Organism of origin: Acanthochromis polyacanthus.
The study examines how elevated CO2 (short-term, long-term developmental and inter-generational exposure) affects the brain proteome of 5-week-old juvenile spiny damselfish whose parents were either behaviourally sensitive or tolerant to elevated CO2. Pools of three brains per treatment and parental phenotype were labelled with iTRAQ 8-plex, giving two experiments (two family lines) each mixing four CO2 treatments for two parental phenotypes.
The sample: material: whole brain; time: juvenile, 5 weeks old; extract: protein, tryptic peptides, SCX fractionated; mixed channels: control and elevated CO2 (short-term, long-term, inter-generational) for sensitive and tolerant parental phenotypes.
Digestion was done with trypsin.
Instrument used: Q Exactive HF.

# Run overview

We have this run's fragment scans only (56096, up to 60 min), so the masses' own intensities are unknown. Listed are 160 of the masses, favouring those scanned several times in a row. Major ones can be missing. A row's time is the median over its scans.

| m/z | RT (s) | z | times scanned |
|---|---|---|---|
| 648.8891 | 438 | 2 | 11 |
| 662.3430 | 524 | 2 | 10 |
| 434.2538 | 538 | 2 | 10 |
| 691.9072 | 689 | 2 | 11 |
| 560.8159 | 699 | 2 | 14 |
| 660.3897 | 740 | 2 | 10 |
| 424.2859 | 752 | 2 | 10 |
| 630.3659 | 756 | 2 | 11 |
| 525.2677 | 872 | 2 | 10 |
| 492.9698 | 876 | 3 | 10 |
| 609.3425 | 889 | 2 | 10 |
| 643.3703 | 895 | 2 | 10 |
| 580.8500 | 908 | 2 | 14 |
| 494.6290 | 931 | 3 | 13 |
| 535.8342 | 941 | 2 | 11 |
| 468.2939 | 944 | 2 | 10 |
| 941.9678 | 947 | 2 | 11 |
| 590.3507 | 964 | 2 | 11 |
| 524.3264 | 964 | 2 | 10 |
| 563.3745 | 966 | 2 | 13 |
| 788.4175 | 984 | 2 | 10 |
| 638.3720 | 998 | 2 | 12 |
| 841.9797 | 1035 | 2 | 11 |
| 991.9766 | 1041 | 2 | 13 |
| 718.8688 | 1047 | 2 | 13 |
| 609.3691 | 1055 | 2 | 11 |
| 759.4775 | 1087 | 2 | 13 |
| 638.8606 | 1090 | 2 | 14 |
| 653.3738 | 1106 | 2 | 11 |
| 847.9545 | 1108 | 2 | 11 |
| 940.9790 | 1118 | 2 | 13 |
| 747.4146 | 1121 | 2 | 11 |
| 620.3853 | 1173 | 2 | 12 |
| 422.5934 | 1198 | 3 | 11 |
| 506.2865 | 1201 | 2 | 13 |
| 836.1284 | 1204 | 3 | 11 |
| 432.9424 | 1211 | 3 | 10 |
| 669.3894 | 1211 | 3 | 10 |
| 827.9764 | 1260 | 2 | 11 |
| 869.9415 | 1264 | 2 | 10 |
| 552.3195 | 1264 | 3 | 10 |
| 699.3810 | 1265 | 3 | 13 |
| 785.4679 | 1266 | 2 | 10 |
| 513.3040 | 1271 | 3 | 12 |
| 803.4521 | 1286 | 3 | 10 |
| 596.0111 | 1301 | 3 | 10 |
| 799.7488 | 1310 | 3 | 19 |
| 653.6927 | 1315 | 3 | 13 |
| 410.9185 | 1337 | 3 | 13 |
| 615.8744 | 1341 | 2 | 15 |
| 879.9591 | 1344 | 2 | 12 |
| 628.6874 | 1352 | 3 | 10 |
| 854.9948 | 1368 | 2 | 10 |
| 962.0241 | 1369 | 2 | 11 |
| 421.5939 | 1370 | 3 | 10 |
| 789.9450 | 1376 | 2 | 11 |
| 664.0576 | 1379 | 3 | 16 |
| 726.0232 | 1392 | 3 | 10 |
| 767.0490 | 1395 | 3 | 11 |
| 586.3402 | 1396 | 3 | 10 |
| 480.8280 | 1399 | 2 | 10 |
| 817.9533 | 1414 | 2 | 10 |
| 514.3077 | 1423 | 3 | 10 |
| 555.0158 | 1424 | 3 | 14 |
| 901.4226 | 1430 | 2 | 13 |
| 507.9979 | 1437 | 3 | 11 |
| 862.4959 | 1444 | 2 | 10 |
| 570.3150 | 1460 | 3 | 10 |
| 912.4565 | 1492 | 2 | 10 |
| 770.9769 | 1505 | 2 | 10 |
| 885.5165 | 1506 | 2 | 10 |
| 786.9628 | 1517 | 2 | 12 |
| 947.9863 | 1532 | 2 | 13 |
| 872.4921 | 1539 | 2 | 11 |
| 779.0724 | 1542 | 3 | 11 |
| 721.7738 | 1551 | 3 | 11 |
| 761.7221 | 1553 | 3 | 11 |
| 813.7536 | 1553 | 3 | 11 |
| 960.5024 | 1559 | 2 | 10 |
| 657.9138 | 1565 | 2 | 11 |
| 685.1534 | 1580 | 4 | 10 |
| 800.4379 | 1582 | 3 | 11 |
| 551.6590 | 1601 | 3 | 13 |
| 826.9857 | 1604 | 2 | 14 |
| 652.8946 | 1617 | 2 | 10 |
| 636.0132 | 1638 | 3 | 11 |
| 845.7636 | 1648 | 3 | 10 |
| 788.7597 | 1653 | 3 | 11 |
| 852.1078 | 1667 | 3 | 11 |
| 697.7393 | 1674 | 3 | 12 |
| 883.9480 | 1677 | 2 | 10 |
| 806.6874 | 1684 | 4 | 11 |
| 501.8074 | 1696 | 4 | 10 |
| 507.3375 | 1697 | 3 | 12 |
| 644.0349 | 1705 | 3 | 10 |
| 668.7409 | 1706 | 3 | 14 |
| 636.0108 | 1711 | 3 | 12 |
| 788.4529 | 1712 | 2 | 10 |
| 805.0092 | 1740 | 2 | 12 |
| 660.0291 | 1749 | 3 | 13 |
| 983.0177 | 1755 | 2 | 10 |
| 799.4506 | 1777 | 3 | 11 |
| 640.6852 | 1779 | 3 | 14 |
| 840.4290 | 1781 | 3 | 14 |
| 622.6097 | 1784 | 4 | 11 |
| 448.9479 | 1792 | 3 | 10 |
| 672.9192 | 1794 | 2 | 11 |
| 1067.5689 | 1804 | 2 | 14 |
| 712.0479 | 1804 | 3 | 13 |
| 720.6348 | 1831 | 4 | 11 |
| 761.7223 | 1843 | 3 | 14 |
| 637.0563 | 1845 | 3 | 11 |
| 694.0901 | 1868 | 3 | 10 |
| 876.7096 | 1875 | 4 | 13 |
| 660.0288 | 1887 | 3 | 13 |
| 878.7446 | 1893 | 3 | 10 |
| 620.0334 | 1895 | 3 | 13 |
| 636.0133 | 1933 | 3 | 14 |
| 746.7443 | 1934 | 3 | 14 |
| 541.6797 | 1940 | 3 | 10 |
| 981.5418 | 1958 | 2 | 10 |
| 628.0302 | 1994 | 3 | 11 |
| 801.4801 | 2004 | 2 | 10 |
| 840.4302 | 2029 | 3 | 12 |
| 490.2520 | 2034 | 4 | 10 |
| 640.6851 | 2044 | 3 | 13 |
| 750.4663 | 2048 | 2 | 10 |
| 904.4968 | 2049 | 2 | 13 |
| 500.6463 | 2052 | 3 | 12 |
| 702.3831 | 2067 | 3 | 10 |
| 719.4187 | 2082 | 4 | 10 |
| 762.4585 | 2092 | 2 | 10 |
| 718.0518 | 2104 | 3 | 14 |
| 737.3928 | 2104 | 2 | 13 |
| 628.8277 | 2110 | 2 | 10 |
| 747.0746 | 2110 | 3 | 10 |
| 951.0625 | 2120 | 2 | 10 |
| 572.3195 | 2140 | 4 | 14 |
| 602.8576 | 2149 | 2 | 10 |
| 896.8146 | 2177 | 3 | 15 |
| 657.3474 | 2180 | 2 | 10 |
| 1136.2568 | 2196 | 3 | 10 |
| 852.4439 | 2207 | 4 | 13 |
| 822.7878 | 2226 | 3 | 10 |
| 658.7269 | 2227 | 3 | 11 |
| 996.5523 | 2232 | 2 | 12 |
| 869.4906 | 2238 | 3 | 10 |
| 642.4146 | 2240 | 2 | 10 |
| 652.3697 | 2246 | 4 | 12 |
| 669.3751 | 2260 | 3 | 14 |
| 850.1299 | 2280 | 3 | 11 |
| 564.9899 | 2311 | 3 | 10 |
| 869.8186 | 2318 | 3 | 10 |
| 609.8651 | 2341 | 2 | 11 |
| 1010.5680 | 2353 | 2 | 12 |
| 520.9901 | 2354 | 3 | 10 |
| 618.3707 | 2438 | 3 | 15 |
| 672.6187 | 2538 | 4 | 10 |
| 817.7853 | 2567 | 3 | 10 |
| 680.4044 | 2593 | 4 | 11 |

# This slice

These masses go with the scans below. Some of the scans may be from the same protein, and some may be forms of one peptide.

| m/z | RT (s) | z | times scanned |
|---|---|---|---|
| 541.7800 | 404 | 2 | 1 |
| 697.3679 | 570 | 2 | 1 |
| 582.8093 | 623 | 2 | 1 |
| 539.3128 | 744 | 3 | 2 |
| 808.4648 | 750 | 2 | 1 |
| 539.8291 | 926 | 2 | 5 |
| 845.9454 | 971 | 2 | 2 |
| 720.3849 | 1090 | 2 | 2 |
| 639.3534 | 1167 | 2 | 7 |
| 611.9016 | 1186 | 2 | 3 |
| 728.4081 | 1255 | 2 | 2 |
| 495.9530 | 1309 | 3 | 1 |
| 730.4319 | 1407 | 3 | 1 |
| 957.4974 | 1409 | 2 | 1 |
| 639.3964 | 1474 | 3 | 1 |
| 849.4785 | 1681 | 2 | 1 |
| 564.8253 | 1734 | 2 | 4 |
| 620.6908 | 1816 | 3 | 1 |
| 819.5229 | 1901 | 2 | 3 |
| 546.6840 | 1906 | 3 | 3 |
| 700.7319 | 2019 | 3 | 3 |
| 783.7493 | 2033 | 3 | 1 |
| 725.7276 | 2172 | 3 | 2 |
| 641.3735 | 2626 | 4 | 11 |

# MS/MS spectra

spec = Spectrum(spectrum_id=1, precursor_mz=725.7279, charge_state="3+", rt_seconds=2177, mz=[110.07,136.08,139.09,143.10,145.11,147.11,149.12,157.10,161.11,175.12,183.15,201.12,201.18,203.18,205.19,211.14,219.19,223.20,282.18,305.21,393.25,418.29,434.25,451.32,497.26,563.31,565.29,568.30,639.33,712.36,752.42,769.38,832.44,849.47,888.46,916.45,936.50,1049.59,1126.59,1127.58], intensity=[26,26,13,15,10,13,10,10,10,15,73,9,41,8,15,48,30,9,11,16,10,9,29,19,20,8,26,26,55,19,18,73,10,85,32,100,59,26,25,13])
Fragment ions:
916.45: b5
849.47: y9
183.15: internal-PL-CO
769.38: b4
936.50: y10
639.33: y7
211.14: internal-PL
888.46: a5
434.25: b1
110.07: Imm-H
1049.59: y11
568.30: y6
565.29: b2
1126.59: b7
497.26: y5
712.36: b3
752.42: y8
305.21: whole tag
175.12: y1
282.18: internal-PIA
832.44: y9-NH3
201.12: internal-LS
Candidate: [iTRAQ8plex]-EMFGFPLLSPIAAGHAGR
Confidence: 99%
From: Extracellular leucine rich repeat and fibronectin type III domain containing 2 (A0A3Q1F1N5)

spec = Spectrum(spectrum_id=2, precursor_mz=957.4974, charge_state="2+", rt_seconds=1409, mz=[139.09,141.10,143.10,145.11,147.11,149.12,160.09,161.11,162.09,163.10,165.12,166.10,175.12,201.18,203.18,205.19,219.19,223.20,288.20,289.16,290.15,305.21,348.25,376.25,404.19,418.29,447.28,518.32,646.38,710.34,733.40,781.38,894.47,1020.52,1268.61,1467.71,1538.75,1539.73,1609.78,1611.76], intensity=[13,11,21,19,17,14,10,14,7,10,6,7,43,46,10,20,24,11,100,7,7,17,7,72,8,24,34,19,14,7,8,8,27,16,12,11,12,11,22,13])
Fragment ions:
288.20: y2
376.25: b1
175.12: y1
447.28: b2
894.47: y8
1609.78: b14-NH3
518.32: b3
305.21: whole tag
1020.52: b8
646.38: b4
1268.61: y12
1538.75: y15
1467.71: y14
781.38: y7
733.40: b5
348.25: a1
710.34: y6
Candidate: [iTRAQ8plex]-AAAQSTADIAGYSDLR
Confidence: 99%
From: Poly [ADP-ribose] polymerase (A0A3Q1ELU6)

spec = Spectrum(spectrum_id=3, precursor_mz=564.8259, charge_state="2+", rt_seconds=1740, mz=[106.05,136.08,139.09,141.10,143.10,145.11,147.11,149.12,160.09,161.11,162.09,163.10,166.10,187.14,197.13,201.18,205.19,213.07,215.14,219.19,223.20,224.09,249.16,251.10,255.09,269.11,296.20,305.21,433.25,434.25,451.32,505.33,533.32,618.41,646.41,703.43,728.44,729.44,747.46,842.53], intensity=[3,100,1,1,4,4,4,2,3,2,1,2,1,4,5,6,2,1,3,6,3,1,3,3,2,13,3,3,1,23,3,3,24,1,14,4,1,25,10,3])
Fragment ions:
136.08: Imm-Y
729.44: b4-H2O
533.32: b2
434.25: b1
646.41: b3
269.11: y2
747.46: b4
197.13: internal-IT-H2O
187.14: internal-IT-CO
106.05: y1
251.10: y2-H2O
305.21: whole tag
215.14: internal-IT
505.33: a2
842.53: b5-H2O
618.41: a3
Candidate: [iTRAQ8plex]-EVITIYS
Confidence: 99%
From: Solute carrier family 12 member 5b (A0A3Q1EWQ2)

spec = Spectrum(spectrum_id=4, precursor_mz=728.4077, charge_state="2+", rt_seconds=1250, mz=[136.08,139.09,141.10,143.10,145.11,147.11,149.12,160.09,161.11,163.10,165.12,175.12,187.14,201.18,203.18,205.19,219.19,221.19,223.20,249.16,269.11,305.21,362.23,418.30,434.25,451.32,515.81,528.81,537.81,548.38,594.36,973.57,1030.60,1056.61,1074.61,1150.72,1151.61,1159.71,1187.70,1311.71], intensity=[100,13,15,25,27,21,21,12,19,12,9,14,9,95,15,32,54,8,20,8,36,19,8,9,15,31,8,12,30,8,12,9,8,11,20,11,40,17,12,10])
Compared with scan 3, this peptide measures about 327.16 Da heavier. Shared peaks include that scan's y2. Moved by the same mass: that scan's b3 to 973.57 (b7 here), b4 to 1074.61 (b8 here).
Fragment ions:
136.08: Imm-Y
269.11: y2
537.81: b8++
1074.61: b8
305.21: whole tag
1159.71: a9
594.36: b9++
1187.70: b9
528.81: b8-H2O++
1056.61: b8-H2O
973.57: b7
362.23: b1
Candidate: [iTRAQ8plex]-GGGREVITIYS
Confidence: 90%
From: Solute carrier family 12 member 5b (A0A3Q1EWQ2)

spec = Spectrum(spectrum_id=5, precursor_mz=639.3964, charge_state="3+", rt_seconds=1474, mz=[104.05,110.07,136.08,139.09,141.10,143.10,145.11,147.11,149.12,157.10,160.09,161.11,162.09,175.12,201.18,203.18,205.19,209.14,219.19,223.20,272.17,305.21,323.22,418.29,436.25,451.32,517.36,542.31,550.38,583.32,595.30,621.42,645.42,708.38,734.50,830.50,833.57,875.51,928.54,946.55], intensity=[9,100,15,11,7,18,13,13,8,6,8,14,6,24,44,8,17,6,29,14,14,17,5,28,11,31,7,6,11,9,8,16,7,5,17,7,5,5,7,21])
Fragment ions:
110.07: Imm-H
451.32: y1
418.29: b1
946.55: b7
305.21: whole tag
734.50: y4
621.42: y3
550.38: y2
517.36: b2
928.54: b7-H2O
645.42: b4
157.10: internal-VG
542.31: b8++
833.57: y5
875.51: b6
Candidate: [iTRAQ8plex]-IVGAETAHVLAVK[iTRAQ8plex]
Confidence: 99%
From: Dihydroorotate dehydrogenase (quinone), mitochondrial (A0A3Q1G0M3)

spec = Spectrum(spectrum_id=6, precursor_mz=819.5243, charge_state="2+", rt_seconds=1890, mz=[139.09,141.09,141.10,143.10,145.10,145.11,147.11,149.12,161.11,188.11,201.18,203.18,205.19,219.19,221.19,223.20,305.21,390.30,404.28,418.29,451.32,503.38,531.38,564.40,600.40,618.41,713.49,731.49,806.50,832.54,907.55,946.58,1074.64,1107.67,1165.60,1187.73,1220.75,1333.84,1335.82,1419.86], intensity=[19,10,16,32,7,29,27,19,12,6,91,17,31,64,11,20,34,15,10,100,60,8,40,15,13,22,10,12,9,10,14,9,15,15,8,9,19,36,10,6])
Fragment ions:
418.29: b1
451.32: y1
531.38: b2
305.21: whole tag
618.41: b3
1220.75: y8
390.30: a1
1107.67: y7
1074.64: b7
564.40: y2
907.55: y5
600.40: b3-H2O
731.49: b4
832.54: b5
713.49: b4-H2O
806.50: y4
1187.73: b8
946.58: b6
503.38: a2
Candidate: [iTRAQ8plex]-LLSLTNQLK[iTRAQ8plex]
Confidence: 99%
From: Solute carrier family 12 member 5b (A0A3Q1EWQ2)

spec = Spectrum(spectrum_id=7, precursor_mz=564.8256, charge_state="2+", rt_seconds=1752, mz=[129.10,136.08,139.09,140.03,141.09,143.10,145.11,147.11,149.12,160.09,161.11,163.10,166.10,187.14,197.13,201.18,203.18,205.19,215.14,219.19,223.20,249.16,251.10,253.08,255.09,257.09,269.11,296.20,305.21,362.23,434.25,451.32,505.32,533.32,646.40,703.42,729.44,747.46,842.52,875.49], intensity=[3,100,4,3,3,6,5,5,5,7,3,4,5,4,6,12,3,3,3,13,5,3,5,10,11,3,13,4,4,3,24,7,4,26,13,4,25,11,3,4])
Same precursor as scan 3 and at about the same time. The peaks in common include that scan's b1, b2, b3, b4 and y2.
Fragment ions:
136.08: Imm-Y
533.32: b2
729.44: b4-H2O
434.25: b1
646.40: b3
269.11: y2
747.46: b4
197.13: internal-IT-H2O
251.10: y2-H2O
187.14: internal-IT-CO
505.32: a2
842.52: b5-H2O
215.14: internal-IT
Candidate: [iTRAQ8plex]-EVITIYS
Confidence: 98%
From: Solute carrier family 12 member 5b (A0A3Q1EWQ2)

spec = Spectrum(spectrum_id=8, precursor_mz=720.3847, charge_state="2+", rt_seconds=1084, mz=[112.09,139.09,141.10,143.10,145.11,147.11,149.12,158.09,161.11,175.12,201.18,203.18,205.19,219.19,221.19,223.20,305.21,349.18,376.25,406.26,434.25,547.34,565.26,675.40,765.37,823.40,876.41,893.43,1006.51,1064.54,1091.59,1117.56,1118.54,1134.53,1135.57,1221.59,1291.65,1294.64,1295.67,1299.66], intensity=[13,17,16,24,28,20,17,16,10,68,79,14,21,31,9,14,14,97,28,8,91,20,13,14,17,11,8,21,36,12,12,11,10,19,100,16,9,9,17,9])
Fragment ions:
349.18: y3
434.25: b1
175.12: y1
1006.51: y9
893.43: y8
547.34: b2
765.37: y7
158.09: y1-NH3
305.21: whole tag
675.40: b3
565.26: y5
112.09: Imm-R-NH3
1091.59: b7
406.26: a1
876.41: y8-NH3
Candidate: [iTRAQ8plex]-EIQSITDSSR
Confidence: 99%
From: Solute carrier family 12 member 5b (A0A3Q1EWQ2)

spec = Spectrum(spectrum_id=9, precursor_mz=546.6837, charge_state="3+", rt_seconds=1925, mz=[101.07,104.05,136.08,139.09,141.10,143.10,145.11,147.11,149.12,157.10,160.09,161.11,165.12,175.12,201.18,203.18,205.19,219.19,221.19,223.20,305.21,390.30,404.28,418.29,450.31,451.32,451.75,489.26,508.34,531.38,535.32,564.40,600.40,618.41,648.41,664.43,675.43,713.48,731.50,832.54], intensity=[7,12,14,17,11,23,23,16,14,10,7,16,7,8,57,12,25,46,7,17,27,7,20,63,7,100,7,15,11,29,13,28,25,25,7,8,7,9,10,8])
The same neutral mass as scan 6, in a different charge state. Recurring here: scan 6's b1, b2, b3, b4, b5, y1 and y2.
Fragment ions:
451.32: y1
418.29: b1
531.38: b2
564.40: y2
305.21: whole tag
618.41: b3
600.40: b3-H2O
731.50: b4
713.48: b4-H2O
832.54: b5
101.07: Imm-Q
390.30: a1
675.43: y3-NH3
Candidate: [iTRAQ8plex]-LLSLTNQLK[iTRAQ8plex]
Confidence: 99%
From: Solute carrier family 12 member 5b (A0A3Q1EWQ2)

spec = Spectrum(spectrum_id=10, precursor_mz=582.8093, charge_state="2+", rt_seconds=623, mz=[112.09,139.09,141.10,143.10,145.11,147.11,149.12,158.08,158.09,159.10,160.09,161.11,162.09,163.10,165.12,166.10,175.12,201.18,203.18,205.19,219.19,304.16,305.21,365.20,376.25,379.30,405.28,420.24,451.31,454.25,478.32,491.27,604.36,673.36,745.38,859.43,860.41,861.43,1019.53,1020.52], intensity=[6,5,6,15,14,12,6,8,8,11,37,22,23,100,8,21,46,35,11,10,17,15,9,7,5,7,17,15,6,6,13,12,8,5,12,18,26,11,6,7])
Fragment ions:
175.12: y1
304.16: y2
420.24: b1
491.27: b2
745.38: y6
305.21: whole tag
604.36: b3
158.09: y1-NH3
112.09: Imm-R-NH3
Candidate: [iTRAQ8plex]-DALQEER
Confidence: 75%
Close rivals: something else [25%]
From: Dihydroorotate dehydrogenase (quinone), mitochondrial (A0A3Q1G0M3), if the peptide is right

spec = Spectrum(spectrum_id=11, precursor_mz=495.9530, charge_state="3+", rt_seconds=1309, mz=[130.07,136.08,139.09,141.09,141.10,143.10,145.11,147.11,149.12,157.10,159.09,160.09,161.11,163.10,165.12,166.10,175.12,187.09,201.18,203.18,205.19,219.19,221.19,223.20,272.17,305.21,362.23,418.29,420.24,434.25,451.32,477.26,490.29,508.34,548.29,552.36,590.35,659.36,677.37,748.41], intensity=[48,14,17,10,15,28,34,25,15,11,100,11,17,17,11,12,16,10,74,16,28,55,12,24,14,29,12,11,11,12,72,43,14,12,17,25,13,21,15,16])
Fragment ions:
159.09: Imm-W
451.32: y1
477.26: b2
305.21: whole tag
552.36: y2
659.36: b4-H2O
748.41: b5
677.37: b4
590.35: b3
362.23: b1
Candidate: [iTRAQ8plex]-GDISAWTK[iTRAQ8plex]
Confidence: 99%
From: Poly [ADP-ribose] polymerase (A0A3Q1ELU6)

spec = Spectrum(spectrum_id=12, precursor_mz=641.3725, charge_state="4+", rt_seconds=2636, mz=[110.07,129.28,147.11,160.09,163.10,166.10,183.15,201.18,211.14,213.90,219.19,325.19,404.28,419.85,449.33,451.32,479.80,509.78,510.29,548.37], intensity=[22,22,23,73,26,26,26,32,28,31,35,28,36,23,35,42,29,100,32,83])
Fragment ions: no assignments
Candidate: unassigned

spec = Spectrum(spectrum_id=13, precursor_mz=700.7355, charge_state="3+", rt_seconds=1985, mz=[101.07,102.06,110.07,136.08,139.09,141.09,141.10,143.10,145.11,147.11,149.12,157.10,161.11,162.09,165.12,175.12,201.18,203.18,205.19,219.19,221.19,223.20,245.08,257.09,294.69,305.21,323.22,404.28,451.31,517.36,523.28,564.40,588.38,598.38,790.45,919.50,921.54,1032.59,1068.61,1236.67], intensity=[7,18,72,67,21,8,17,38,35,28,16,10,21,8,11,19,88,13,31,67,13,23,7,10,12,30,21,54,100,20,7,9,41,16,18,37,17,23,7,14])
Fragment ions:
451.31: y1
110.07: Imm-H
136.08: Imm-Y
404.28: b1
588.38: y2
919.50: b6
305.21: whole tag
1032.59: b7
517.36: b2
790.45: b5
102.06: Imm-E
921.54: y5
1236.67: b9
294.69: y2++
1068.61: y6
245.08: internal-DE
Candidate: [iTRAQ8plex]-VLGTDELFGYLHK[iTRAQ8plex]
Confidence: 99%
From: non-specific serine/threonine protein kinase (A0A3Q1FU33)

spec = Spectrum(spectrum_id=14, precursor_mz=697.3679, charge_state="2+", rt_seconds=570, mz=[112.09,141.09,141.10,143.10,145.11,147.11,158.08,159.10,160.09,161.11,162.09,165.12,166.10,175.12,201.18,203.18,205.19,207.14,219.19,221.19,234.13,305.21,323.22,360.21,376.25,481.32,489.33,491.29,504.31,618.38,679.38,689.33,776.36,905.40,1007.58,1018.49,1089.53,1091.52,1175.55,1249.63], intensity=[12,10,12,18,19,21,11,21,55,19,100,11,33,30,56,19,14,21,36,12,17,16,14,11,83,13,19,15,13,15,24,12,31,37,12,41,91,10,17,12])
Fragment ions:
376.25: b1
1018.49: y11
905.40: y10
776.36: y9
175.12: y1
489.33: b2
618.38: b3
689.33: y8
112.09: Imm-R-NH3
Candidate: [iTRAQ8plex]-AIESGGATGGNR
Confidence: 90%
From: Poly [ADP-ribose] polymerase (A0A3Q1ELU6)

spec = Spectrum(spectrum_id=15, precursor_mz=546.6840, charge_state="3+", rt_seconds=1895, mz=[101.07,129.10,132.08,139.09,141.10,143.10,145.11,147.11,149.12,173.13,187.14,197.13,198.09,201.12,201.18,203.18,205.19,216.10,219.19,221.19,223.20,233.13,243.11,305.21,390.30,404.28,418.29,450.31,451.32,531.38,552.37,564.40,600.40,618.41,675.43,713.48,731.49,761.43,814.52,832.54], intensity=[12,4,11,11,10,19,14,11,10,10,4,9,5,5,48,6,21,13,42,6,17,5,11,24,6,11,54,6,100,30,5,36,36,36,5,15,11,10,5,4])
Same precursor as scan 9. Recurring here: scan 9's b1, b2, b3, b4, b5, y1 and y2.
Fragment ions:
451.32: y1
418.29: b1
618.41: b3
564.40: y2
600.40: b3-H2O
531.38: b2
305.21: whole tag
713.48: b4-H2O
216.10: internal-TN
101.07: Imm-Q
731.49: b4
243.11: internal-NQ
173.13: internal-LS-CO
390.30: a1
675.43: y3-NH3
201.12: internal-LS
198.09: internal-TN-H2O
832.54: b5
Candidate: [iTRAQ8plex]-LLSLTNQLK[iTRAQ8plex]
Confidence: 99%
From: Solute carrier family 12 member 5b (A0A3Q1EWQ2)

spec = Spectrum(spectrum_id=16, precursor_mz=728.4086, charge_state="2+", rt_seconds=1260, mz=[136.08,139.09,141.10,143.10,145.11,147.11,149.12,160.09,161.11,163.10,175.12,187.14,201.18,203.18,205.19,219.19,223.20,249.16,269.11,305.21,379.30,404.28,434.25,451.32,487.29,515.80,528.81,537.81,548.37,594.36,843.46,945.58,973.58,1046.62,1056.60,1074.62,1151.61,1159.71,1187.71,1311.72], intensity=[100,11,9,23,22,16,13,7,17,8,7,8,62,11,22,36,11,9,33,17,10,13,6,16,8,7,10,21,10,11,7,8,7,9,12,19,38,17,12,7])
The same precursor as scan 4 and at about the same time. Shared peaks include that scan's b8, b8++, b9, b9++ and y2.
Fragment ions:
136.08: Imm-Y
269.11: y2
537.81: b8++
1074.62: b8
1159.71: a9
305.21: whole tag
1056.60: b8-H2O
1187.71: b9
594.36: b9++
528.81: b8-H2O++
1046.62: a8
487.29: b7++
843.46: b6-NH3
Candidate: [iTRAQ8plex]-GGGREVITIYS
Confidence: 90%
From: Solute carrier family 12 member 5b (A0A3Q1EWQ2)

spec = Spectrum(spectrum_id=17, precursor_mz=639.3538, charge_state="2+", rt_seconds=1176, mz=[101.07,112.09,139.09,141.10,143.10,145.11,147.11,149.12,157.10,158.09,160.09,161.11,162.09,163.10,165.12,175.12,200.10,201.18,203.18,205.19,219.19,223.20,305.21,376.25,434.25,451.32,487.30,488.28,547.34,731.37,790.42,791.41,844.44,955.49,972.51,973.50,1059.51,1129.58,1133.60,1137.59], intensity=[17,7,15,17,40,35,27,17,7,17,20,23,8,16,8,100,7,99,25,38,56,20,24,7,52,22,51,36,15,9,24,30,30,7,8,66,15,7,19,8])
Fragment ions:
175.12: y1
434.25: b1
487.30: y4
791.41: b4
844.44: y7
305.21: whole tag
101.07: Imm-Q
158.09: y1-NH3
547.34: b2
731.37: y6
112.09: Imm-R-NH3
Candidate: [iTRAQ8plex]-ELEDLQAR
Confidence: 70%
Close rivals: [iTRAQ8plex]-ELENALER [20%]
More than one peptide fits the precursor and some of the fragments.
From: Zgc:172323 (A0A3Q1GNT2), if the peptide is right

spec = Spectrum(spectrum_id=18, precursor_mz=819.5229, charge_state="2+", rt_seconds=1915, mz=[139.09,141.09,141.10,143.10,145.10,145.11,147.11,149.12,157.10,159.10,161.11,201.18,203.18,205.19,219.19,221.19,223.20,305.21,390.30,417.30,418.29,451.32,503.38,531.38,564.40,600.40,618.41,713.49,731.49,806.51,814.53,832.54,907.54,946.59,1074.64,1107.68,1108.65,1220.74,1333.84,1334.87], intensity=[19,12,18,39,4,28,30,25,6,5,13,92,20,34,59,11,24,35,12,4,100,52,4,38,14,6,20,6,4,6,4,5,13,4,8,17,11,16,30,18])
Same neutral mass as scan 15, at another charge and at about the same time. The peaks in common include that scan's b1, b2, b3, b4, b5, y1 and y2.
Fragment ions:
418.29: b1
451.32: y1
531.38: b2
305.21: whole tag
618.41: b3
1107.68: y7
1220.74: y8
564.40: y2
907.54: y5
390.30: a1
1074.64: b7
713.49: b4-H2O
600.40: b3-H2O
806.51: y4
832.54: b5
503.38: a2
814.53: b5-H2O
946.59: b6
731.49: b4
Candidate: [iTRAQ8plex]-LLSLTNQLK[iTRAQ8plex]
Confidence: 99%
From: Solute carrier family 12 member 5b (A0A3Q1EWQ2)

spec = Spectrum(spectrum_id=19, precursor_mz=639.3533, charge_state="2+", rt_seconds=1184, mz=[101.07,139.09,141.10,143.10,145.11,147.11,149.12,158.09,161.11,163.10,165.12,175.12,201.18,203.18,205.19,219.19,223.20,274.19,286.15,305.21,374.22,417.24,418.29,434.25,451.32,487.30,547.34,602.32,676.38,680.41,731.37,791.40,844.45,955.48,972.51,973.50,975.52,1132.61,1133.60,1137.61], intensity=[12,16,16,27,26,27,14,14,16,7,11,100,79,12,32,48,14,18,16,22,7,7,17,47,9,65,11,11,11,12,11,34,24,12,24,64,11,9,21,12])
Fragment ions:
175.12: y1
487.30: y4
434.25: b1
791.40: b4
844.45: y7
305.21: whole tag
158.09: y1-NH3
101.07: Imm-Q
602.32: y5
731.37: y6
547.34: b2
676.38: b3
374.22: y3
Candidate: [iTRAQ8plex]-ELEDLQAR
Confidence: 95%
From: Zgc:172323 (A0A3Q1GNT2)

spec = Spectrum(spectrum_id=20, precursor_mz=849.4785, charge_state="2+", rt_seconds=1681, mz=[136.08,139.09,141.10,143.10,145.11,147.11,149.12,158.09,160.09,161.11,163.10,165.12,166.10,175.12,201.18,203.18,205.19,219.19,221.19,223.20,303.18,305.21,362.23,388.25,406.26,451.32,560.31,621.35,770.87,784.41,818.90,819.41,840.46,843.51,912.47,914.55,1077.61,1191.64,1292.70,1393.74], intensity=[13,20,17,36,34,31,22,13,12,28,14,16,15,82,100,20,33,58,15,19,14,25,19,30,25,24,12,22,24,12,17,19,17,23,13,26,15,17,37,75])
Fragment ions:
175.12: y1
1393.74: b11-NH3
1292.70: y12
914.55: y9
305.21: whole tag
406.26: b1
843.51: y8
621.35: b3
840.46: precursor-H2O++
1191.64: y11
1077.61: y10
912.47: b6
158.09: y1-NH3
136.08: Imm-Y
560.31: y5
784.41: b4
Candidate: [iTRAQ8plex]-TTNYAGILSQGLR
Confidence: 99%
From: Poly [ADP-ribose] polymerase (A0A3Q1ELU6)

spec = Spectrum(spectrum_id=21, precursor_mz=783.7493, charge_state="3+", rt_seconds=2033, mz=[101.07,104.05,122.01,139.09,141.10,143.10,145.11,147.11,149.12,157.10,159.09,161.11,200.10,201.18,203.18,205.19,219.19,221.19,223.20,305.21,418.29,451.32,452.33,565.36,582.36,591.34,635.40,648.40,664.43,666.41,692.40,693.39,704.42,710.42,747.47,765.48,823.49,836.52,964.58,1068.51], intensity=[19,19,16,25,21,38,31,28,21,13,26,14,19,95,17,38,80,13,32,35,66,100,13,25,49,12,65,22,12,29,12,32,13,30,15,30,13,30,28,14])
Fragment ions:
451.32: y1
418.29: b1
582.36: y2
305.21: whole tag
693.39: y3-NH3
710.42: y3
765.48: b4
836.52: b5
666.41: b3
964.58: b6
565.36: b2
648.40: b3-H2O
101.07: Imm-Q
200.10: internal-AQ
104.05: Imm-M
747.47: b4-H2O
823.49: y4
Candidate: [iTRAQ8plex]-IFTVAQMDDNSIQMK[iTRAQ8plex]
Confidence: 99%
From: Solute carrier family 12 member 5b (A0A3Q1EWQ2)

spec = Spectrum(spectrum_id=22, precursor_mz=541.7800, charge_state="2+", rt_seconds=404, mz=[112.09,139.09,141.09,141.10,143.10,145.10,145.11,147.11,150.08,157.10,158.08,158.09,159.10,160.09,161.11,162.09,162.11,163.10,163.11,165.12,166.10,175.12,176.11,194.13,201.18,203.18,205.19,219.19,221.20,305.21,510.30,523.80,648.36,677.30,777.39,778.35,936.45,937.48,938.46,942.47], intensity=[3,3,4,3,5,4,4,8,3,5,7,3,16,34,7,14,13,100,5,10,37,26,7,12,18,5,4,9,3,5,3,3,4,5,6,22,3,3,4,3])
Fragment ions:
175.12: y1
677.30: y7
305.21: whole tag
648.36: b5
112.09: Imm-R-NH3
158.09: y1-NH3
Candidate: [iTRAQ8plex]-TGGAGMER
Confidence: 90%
From: Extracellular leucine rich repeat and fibronectin type III domain containing 2 (A0A3Q1F1N5)

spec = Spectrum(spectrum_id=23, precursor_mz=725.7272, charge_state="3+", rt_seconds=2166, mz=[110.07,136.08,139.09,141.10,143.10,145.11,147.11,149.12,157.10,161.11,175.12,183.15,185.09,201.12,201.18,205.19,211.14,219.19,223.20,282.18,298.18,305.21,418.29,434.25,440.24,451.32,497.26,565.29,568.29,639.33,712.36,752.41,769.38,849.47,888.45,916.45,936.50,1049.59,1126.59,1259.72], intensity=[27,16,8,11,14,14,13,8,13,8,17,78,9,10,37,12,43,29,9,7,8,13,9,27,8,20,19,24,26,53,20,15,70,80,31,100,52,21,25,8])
Same precursor as scan 1 and at about the same time. Recurring here: that scan's y1, y5, y6, y7, y8, y9, y10 and y11.
Fragment ions:
916.45: b5
849.47: y9
183.15: internal-PL-CO
769.38: b4
639.33: y7
936.50: y10
211.14: internal-PL
888.45: a5
110.07: Imm-H
434.25: b1
568.29: y6
1126.59: b7
565.29: b2
1049.59: y11
712.36: b3
497.26: y5
175.12: y1
752.41: y8
157.10: internal-SP-CO
305.21: whole tag
201.12: internal-LS
185.09: internal-SP
1259.72: y13
298.18: internal-LSP
440.24: y4
282.18: internal-PIA
Candidate: [iTRAQ8plex]-EMFGFPLLSPIAAGHAGR
Confidence: 99%
From: Extracellular leucine rich repeat and fibronectin type III domain containing 2 (A0A3Q1F1N5)

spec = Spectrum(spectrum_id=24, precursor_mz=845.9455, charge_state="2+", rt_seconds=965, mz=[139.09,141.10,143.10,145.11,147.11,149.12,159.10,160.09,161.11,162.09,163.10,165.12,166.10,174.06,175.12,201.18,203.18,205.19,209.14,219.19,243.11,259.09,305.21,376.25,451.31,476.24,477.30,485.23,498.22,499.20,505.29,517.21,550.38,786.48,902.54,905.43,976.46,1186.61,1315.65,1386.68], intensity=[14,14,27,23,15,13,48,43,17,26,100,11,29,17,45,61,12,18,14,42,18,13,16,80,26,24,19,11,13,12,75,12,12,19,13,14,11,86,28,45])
Fragment ions:
1186.61: y12
376.25: b1
505.29: b2
175.12: y1
1315.65: y13
786.48: b5
477.30: a2
305.21: whole tag
905.43: y9
485.23: y4-NH3
976.46: y10
Candidate: [iTRAQ8plex]-AEPLASASSAPTER
Confidence: 90%
From: Poly [ADP-ribose] polymerase (A0A3Q1ELU6)

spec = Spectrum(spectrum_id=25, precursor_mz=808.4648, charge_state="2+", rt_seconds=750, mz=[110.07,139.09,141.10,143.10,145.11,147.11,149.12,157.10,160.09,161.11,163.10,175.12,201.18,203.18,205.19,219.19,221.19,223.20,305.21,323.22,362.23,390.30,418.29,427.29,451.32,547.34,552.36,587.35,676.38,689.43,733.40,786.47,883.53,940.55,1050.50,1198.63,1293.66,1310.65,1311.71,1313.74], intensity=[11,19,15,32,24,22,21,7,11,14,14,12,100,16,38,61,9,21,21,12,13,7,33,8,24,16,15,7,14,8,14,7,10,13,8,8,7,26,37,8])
Fragment ions:
418.29: b1
451.32: y1
305.21: whole tag
547.34: b2
552.36: y2
676.38: b3
733.40: b4
940.55: y6
110.07: Imm-H
883.53: y5
689.43: y3
1198.63: y8
786.47: y4
390.30: a1
Candidate: [iTRAQ8plex]-LEEGPPHTK[iTRAQ8plex]
Confidence: 99%
From: Solute carrier family 12 member 5b (A0A3Q1EWQ2)

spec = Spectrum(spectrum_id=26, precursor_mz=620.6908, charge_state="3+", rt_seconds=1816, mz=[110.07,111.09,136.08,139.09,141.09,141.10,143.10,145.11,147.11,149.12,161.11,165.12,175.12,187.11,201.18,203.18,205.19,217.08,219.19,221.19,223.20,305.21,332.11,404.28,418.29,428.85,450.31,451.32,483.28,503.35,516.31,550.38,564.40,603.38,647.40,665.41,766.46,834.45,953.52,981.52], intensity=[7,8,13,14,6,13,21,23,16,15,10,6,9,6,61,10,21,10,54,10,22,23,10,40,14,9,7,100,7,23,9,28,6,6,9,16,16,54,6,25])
Fragment ions:
451.32: y1
834.45: b5
404.28: b1
550.38: y2
981.52: b6
305.21: whole tag
503.35: b2
665.41: y3
766.46: y4
332.11: internal-SED
217.08: internal-SE
647.40: y3-H2O
187.11: internal-VS
953.52: a6
Candidate: [iTRAQ8plex]-VVSEDFLTDVK[iTRAQ8plex]
Confidence: 99%
From: Poly [ADP-ribose] polymerase (A0A3Q1ELU6)

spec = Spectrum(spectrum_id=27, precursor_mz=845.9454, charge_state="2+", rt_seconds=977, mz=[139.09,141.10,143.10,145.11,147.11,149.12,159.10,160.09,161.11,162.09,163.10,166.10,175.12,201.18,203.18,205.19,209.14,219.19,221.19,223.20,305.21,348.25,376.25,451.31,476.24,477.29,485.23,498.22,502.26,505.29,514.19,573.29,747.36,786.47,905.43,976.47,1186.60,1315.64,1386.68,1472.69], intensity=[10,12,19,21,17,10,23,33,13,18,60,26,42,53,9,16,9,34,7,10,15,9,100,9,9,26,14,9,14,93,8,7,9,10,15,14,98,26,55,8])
Same precursor as scan 24 and at about the same time. The peaks in common include that scan's b1, b2, b5, y1, y9, y10, y12 and y13.
Fragment ions:
376.25: b1
1186.60: y12
505.29: b2
175.12: y1
477.29: a2
1315.64: y13
905.43: y9
305.21: whole tag
976.47: y10
485.23: y4-NH3
502.26: y4
786.47: b5
747.36: y7
348.25: a1
573.29: y5
Candidate: [iTRAQ8plex]-AEPLASASSAPTER
Confidence: 99%
From: Poly [ADP-ribose] polymerase (A0A3Q1ELU6)

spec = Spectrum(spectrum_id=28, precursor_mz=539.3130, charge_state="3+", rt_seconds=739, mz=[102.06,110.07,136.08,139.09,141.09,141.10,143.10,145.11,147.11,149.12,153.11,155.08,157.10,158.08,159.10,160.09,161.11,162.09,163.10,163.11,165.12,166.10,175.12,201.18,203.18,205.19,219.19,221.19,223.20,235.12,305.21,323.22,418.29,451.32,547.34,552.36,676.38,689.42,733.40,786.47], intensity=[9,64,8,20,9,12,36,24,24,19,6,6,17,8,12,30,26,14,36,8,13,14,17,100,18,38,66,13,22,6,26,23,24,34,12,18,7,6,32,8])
The same neutral mass as scan 25, in a different charge state and at about the same time. Shared peaks include scan 25's b1, b2, b3, b4, y1, y2, y3 and y4.
Fragment ions:
110.07: Imm-H
451.32: y1
733.40: b4
305.21: whole tag
418.29: b1
552.36: y2
547.34: b2
102.06: Imm-E
786.47: y4
676.38: b3
689.42: y3
Candidate: [iTRAQ8plex]-LEEGPPHTK[iTRAQ8plex]
Confidence: 99%
From: Solute carrier family 12 member 5b (A0A3Q1EWQ2)

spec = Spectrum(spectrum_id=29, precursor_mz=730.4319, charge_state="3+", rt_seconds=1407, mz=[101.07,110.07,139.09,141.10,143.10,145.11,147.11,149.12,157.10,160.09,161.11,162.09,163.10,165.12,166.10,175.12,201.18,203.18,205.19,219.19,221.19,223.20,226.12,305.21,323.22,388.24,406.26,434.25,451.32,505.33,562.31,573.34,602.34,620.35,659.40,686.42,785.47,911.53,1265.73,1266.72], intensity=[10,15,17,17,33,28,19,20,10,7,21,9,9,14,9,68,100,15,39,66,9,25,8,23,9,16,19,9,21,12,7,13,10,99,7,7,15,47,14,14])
Fragment ions:
620.35: b3
175.12: y1
911.53: y8
305.21: whole tag
406.26: b1
785.47: y11++
573.34: y5
505.33: b2
101.07: Imm-Q
602.34: b3-H2O
659.40: internal-PEK[iTRAQ8plex]
686.42: y6
Candidate: [iTRAQ8plex]-TVDPEK[iTRAQ8plex]PQLGLIDR
Confidence: 99%
From: Poly [ADP-ribose] polymerase (A0A3Q1ELU6)

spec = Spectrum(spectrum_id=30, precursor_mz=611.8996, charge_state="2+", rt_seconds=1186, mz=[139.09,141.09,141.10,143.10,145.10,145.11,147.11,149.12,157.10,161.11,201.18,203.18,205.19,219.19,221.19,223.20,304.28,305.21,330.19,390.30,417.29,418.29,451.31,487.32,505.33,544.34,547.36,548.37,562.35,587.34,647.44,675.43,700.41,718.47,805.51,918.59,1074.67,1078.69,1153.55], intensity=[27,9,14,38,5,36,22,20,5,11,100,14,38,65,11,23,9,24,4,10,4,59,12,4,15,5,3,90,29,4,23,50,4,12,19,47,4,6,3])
Fragment ions: no assignments
Candidate: unassigned

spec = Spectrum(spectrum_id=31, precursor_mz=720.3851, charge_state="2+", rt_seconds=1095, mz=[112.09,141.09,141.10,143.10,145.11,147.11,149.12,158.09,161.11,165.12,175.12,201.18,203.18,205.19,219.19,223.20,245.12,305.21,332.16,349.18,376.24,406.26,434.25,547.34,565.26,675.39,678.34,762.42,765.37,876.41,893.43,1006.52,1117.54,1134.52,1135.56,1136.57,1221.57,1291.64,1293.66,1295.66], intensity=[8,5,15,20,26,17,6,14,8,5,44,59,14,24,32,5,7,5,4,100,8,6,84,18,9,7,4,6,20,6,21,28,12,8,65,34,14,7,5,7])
The same precursor as scan 8 and at about the same time. The peaks in common include scan 8's b2, b3, y1, y3, y5, y7, y8 and y9.
Fragment ions:
349.18: y3
434.25: b1
175.12: y1
1006.52: y9
893.43: y8
765.37: y7
547.34: b2
158.09: y1-NH3
565.26: y5
112.09: Imm-R-NH3
245.12: y2-NH3
675.39: b3
406.26: a1
762.42: b4
876.41: y8-NH3
305.21: whole tag
332.16: y3-NH3
678.34: y6
Candidate: [iTRAQ8plex]-EIQSITDSSR
Confidence: 99%
From: Solute carrier family 12 member 5b (A0A3Q1EWQ2)

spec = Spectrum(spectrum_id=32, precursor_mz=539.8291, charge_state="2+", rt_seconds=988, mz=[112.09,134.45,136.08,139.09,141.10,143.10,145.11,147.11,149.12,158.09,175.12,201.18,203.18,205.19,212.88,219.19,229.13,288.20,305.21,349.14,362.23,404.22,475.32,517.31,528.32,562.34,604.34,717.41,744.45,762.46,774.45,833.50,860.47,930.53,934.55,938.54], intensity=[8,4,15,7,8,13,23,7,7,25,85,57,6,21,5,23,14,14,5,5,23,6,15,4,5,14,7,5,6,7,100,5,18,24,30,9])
Fragment ions:
175.12: y1
158.09: y1-NH3
362.23: b1
475.32: b2
229.13: y2-NH3
562.34: b3
112.09: Imm-R-NH3
604.34: y6
762.46: b5
404.22: y4
744.45: b5-H2O
833.50: b6
305.21: whole tag
717.41: y7
517.31: y5
Candidate: [iTRAQ8plex]-GISLSAAR
Confidence: 65%
Close rivals: [iTRAQ8plex]-GLSLSAAR [35%]
The sequence fits with Ile and with Leu.
From: Solute carrier family 12 member 5b (A0A3Q1EWQ2)

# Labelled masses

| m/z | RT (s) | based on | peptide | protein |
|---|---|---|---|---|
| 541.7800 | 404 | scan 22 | [iTRAQ8plex]-TGGAGMER | Extracellular leucine rich repeat and fibronectin type III domain containing 2 (A0A3Q1F1N5) |
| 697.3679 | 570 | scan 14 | [iTRAQ8plex]-AIESGGATGGNR | Poly [ADP-ribose] polymerase (A0A3Q1ELU6) |
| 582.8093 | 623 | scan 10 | [iTRAQ8plex]-DALQEER (uncertain) | Dihydroorotate dehydrogenase (quinone), mitochondrial (A0A3Q1G0M3), if the peptide is right |
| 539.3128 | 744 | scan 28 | [iTRAQ8plex]-LEEGPPHTK[iTRAQ8plex] | Solute carrier family 12 member 5b (A0A3Q1EWQ2) |
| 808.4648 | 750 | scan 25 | [iTRAQ8plex]-LEEGPPHTK[iTRAQ8plex] | Solute carrier family 12 member 5b (A0A3Q1EWQ2) |
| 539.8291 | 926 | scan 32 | [iTRAQ8plex]-GISLSAAR (I or L uncertain) | Solute carrier family 12 member 5b (A0A3Q1EWQ2) |
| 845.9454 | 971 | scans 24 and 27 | [iTRAQ8plex]-AEPLASASSAPTER | Poly [ADP-ribose] polymerase (A0A3Q1ELU6) |
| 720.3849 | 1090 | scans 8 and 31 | [iTRAQ8plex]-EIQSITDSSR | Solute carrier family 12 member 5b (A0A3Q1EWQ2) |
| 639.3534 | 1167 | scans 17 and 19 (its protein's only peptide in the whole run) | [iTRAQ8plex]-ELEDLQAR | Zgc:172323 (A0A3Q1GNT2) (rests on one peptide) |
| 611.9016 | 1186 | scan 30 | unlabelled | - |
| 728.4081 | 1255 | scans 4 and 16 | [iTRAQ8plex]-GGGREVITIYS | Solute carrier family 12 member 5b (A0A3Q1EWQ2) |
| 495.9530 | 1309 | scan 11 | [iTRAQ8plex]-GDISAWTK[iTRAQ8plex] | Poly [ADP-ribose] polymerase (A0A3Q1ELU6) |
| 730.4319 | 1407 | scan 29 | [iTRAQ8plex]-TVDPEK[iTRAQ8plex]PQLGLIDR | Poly [ADP-ribose] polymerase (A0A3Q1ELU6) |
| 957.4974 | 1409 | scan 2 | [iTRAQ8plex]-AAAQSTADIAGYSDLR | Poly [ADP-ribose] polymerase (A0A3Q1ELU6) |
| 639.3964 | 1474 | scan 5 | [iTRAQ8plex]-IVGAETAHVLAVK[iTRAQ8plex] | Dihydroorotate dehydrogenase (quinone), mitochondrial (A0A3Q1G0M3) |
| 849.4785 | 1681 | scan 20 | [iTRAQ8plex]-TTNYAGILSQGLR | Poly [ADP-ribose] polymerase (A0A3Q1ELU6) |
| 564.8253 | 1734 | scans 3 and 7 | [iTRAQ8plex]-EVITIYS | Solute carrier family 12 member 5b (A0A3Q1EWQ2) |
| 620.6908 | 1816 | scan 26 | [iTRAQ8plex]-VVSEDFLTDVK[iTRAQ8plex] | Poly [ADP-ribose] polymerase (A0A3Q1ELU6) |
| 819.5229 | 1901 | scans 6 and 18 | [iTRAQ8plex]-LLSLTNQLK[iTRAQ8plex] | Solute carrier family 12 member 5b (A0A3Q1EWQ2) |
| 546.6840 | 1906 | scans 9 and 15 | [iTRAQ8plex]-LLSLTNQLK[iTRAQ8plex] | Solute carrier family 12 member 5b (A0A3Q1EWQ2) |
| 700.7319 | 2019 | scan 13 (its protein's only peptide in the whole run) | [iTRAQ8plex]-VLGTDELFGYLHK[iTRAQ8plex] | non-specific serine/threonine protein kinase (A0A3Q1FU33) (rests on one peptide) |
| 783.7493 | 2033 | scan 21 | [iTRAQ8plex]-IFTVAQMDDNSIQMK[iTRAQ8plex] | Solute carrier family 12 member 5b (A0A3Q1EWQ2) |
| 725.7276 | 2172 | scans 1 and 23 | [iTRAQ8plex]-EMFGFPLLSPIAAGHAGR | Extracellular leucine rich repeat and fibronectin type III domain containing 2 (A0A3Q1F1N5) |
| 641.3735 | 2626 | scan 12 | unlabelled | - |

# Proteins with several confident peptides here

- Scans 1, 22 and 23: 2 peptides of Extracellular leucine rich repeat and fibronectin type III domain containing 2 (A0A3Q1F1N5). These scans cover residues 228-245 and 536-543 of its 953 residues.
- Scans 2, 11, 14, 20, 24, 26, 27 and 29: 7 peptides of Poly [ADP-ribose] polymerase (A0A3Q1ELU6). These scans cover residues 62-77, 87-98, 143-156, 310-317, 368-381, 455-465 and 866-878 of its 1014 residues.
- Scans 3, 4, 6, 7, 8, 9, 15, 16, 18, 21, 25, 28, 31 and 32: 7 peptides of Solute carrier family 12 member 5b (A0A3Q1EWQ2). These scans cover residues 607-614, 620-628, 651-659, 818-832, 889-898 and 1056-1066 of its 1066 residues.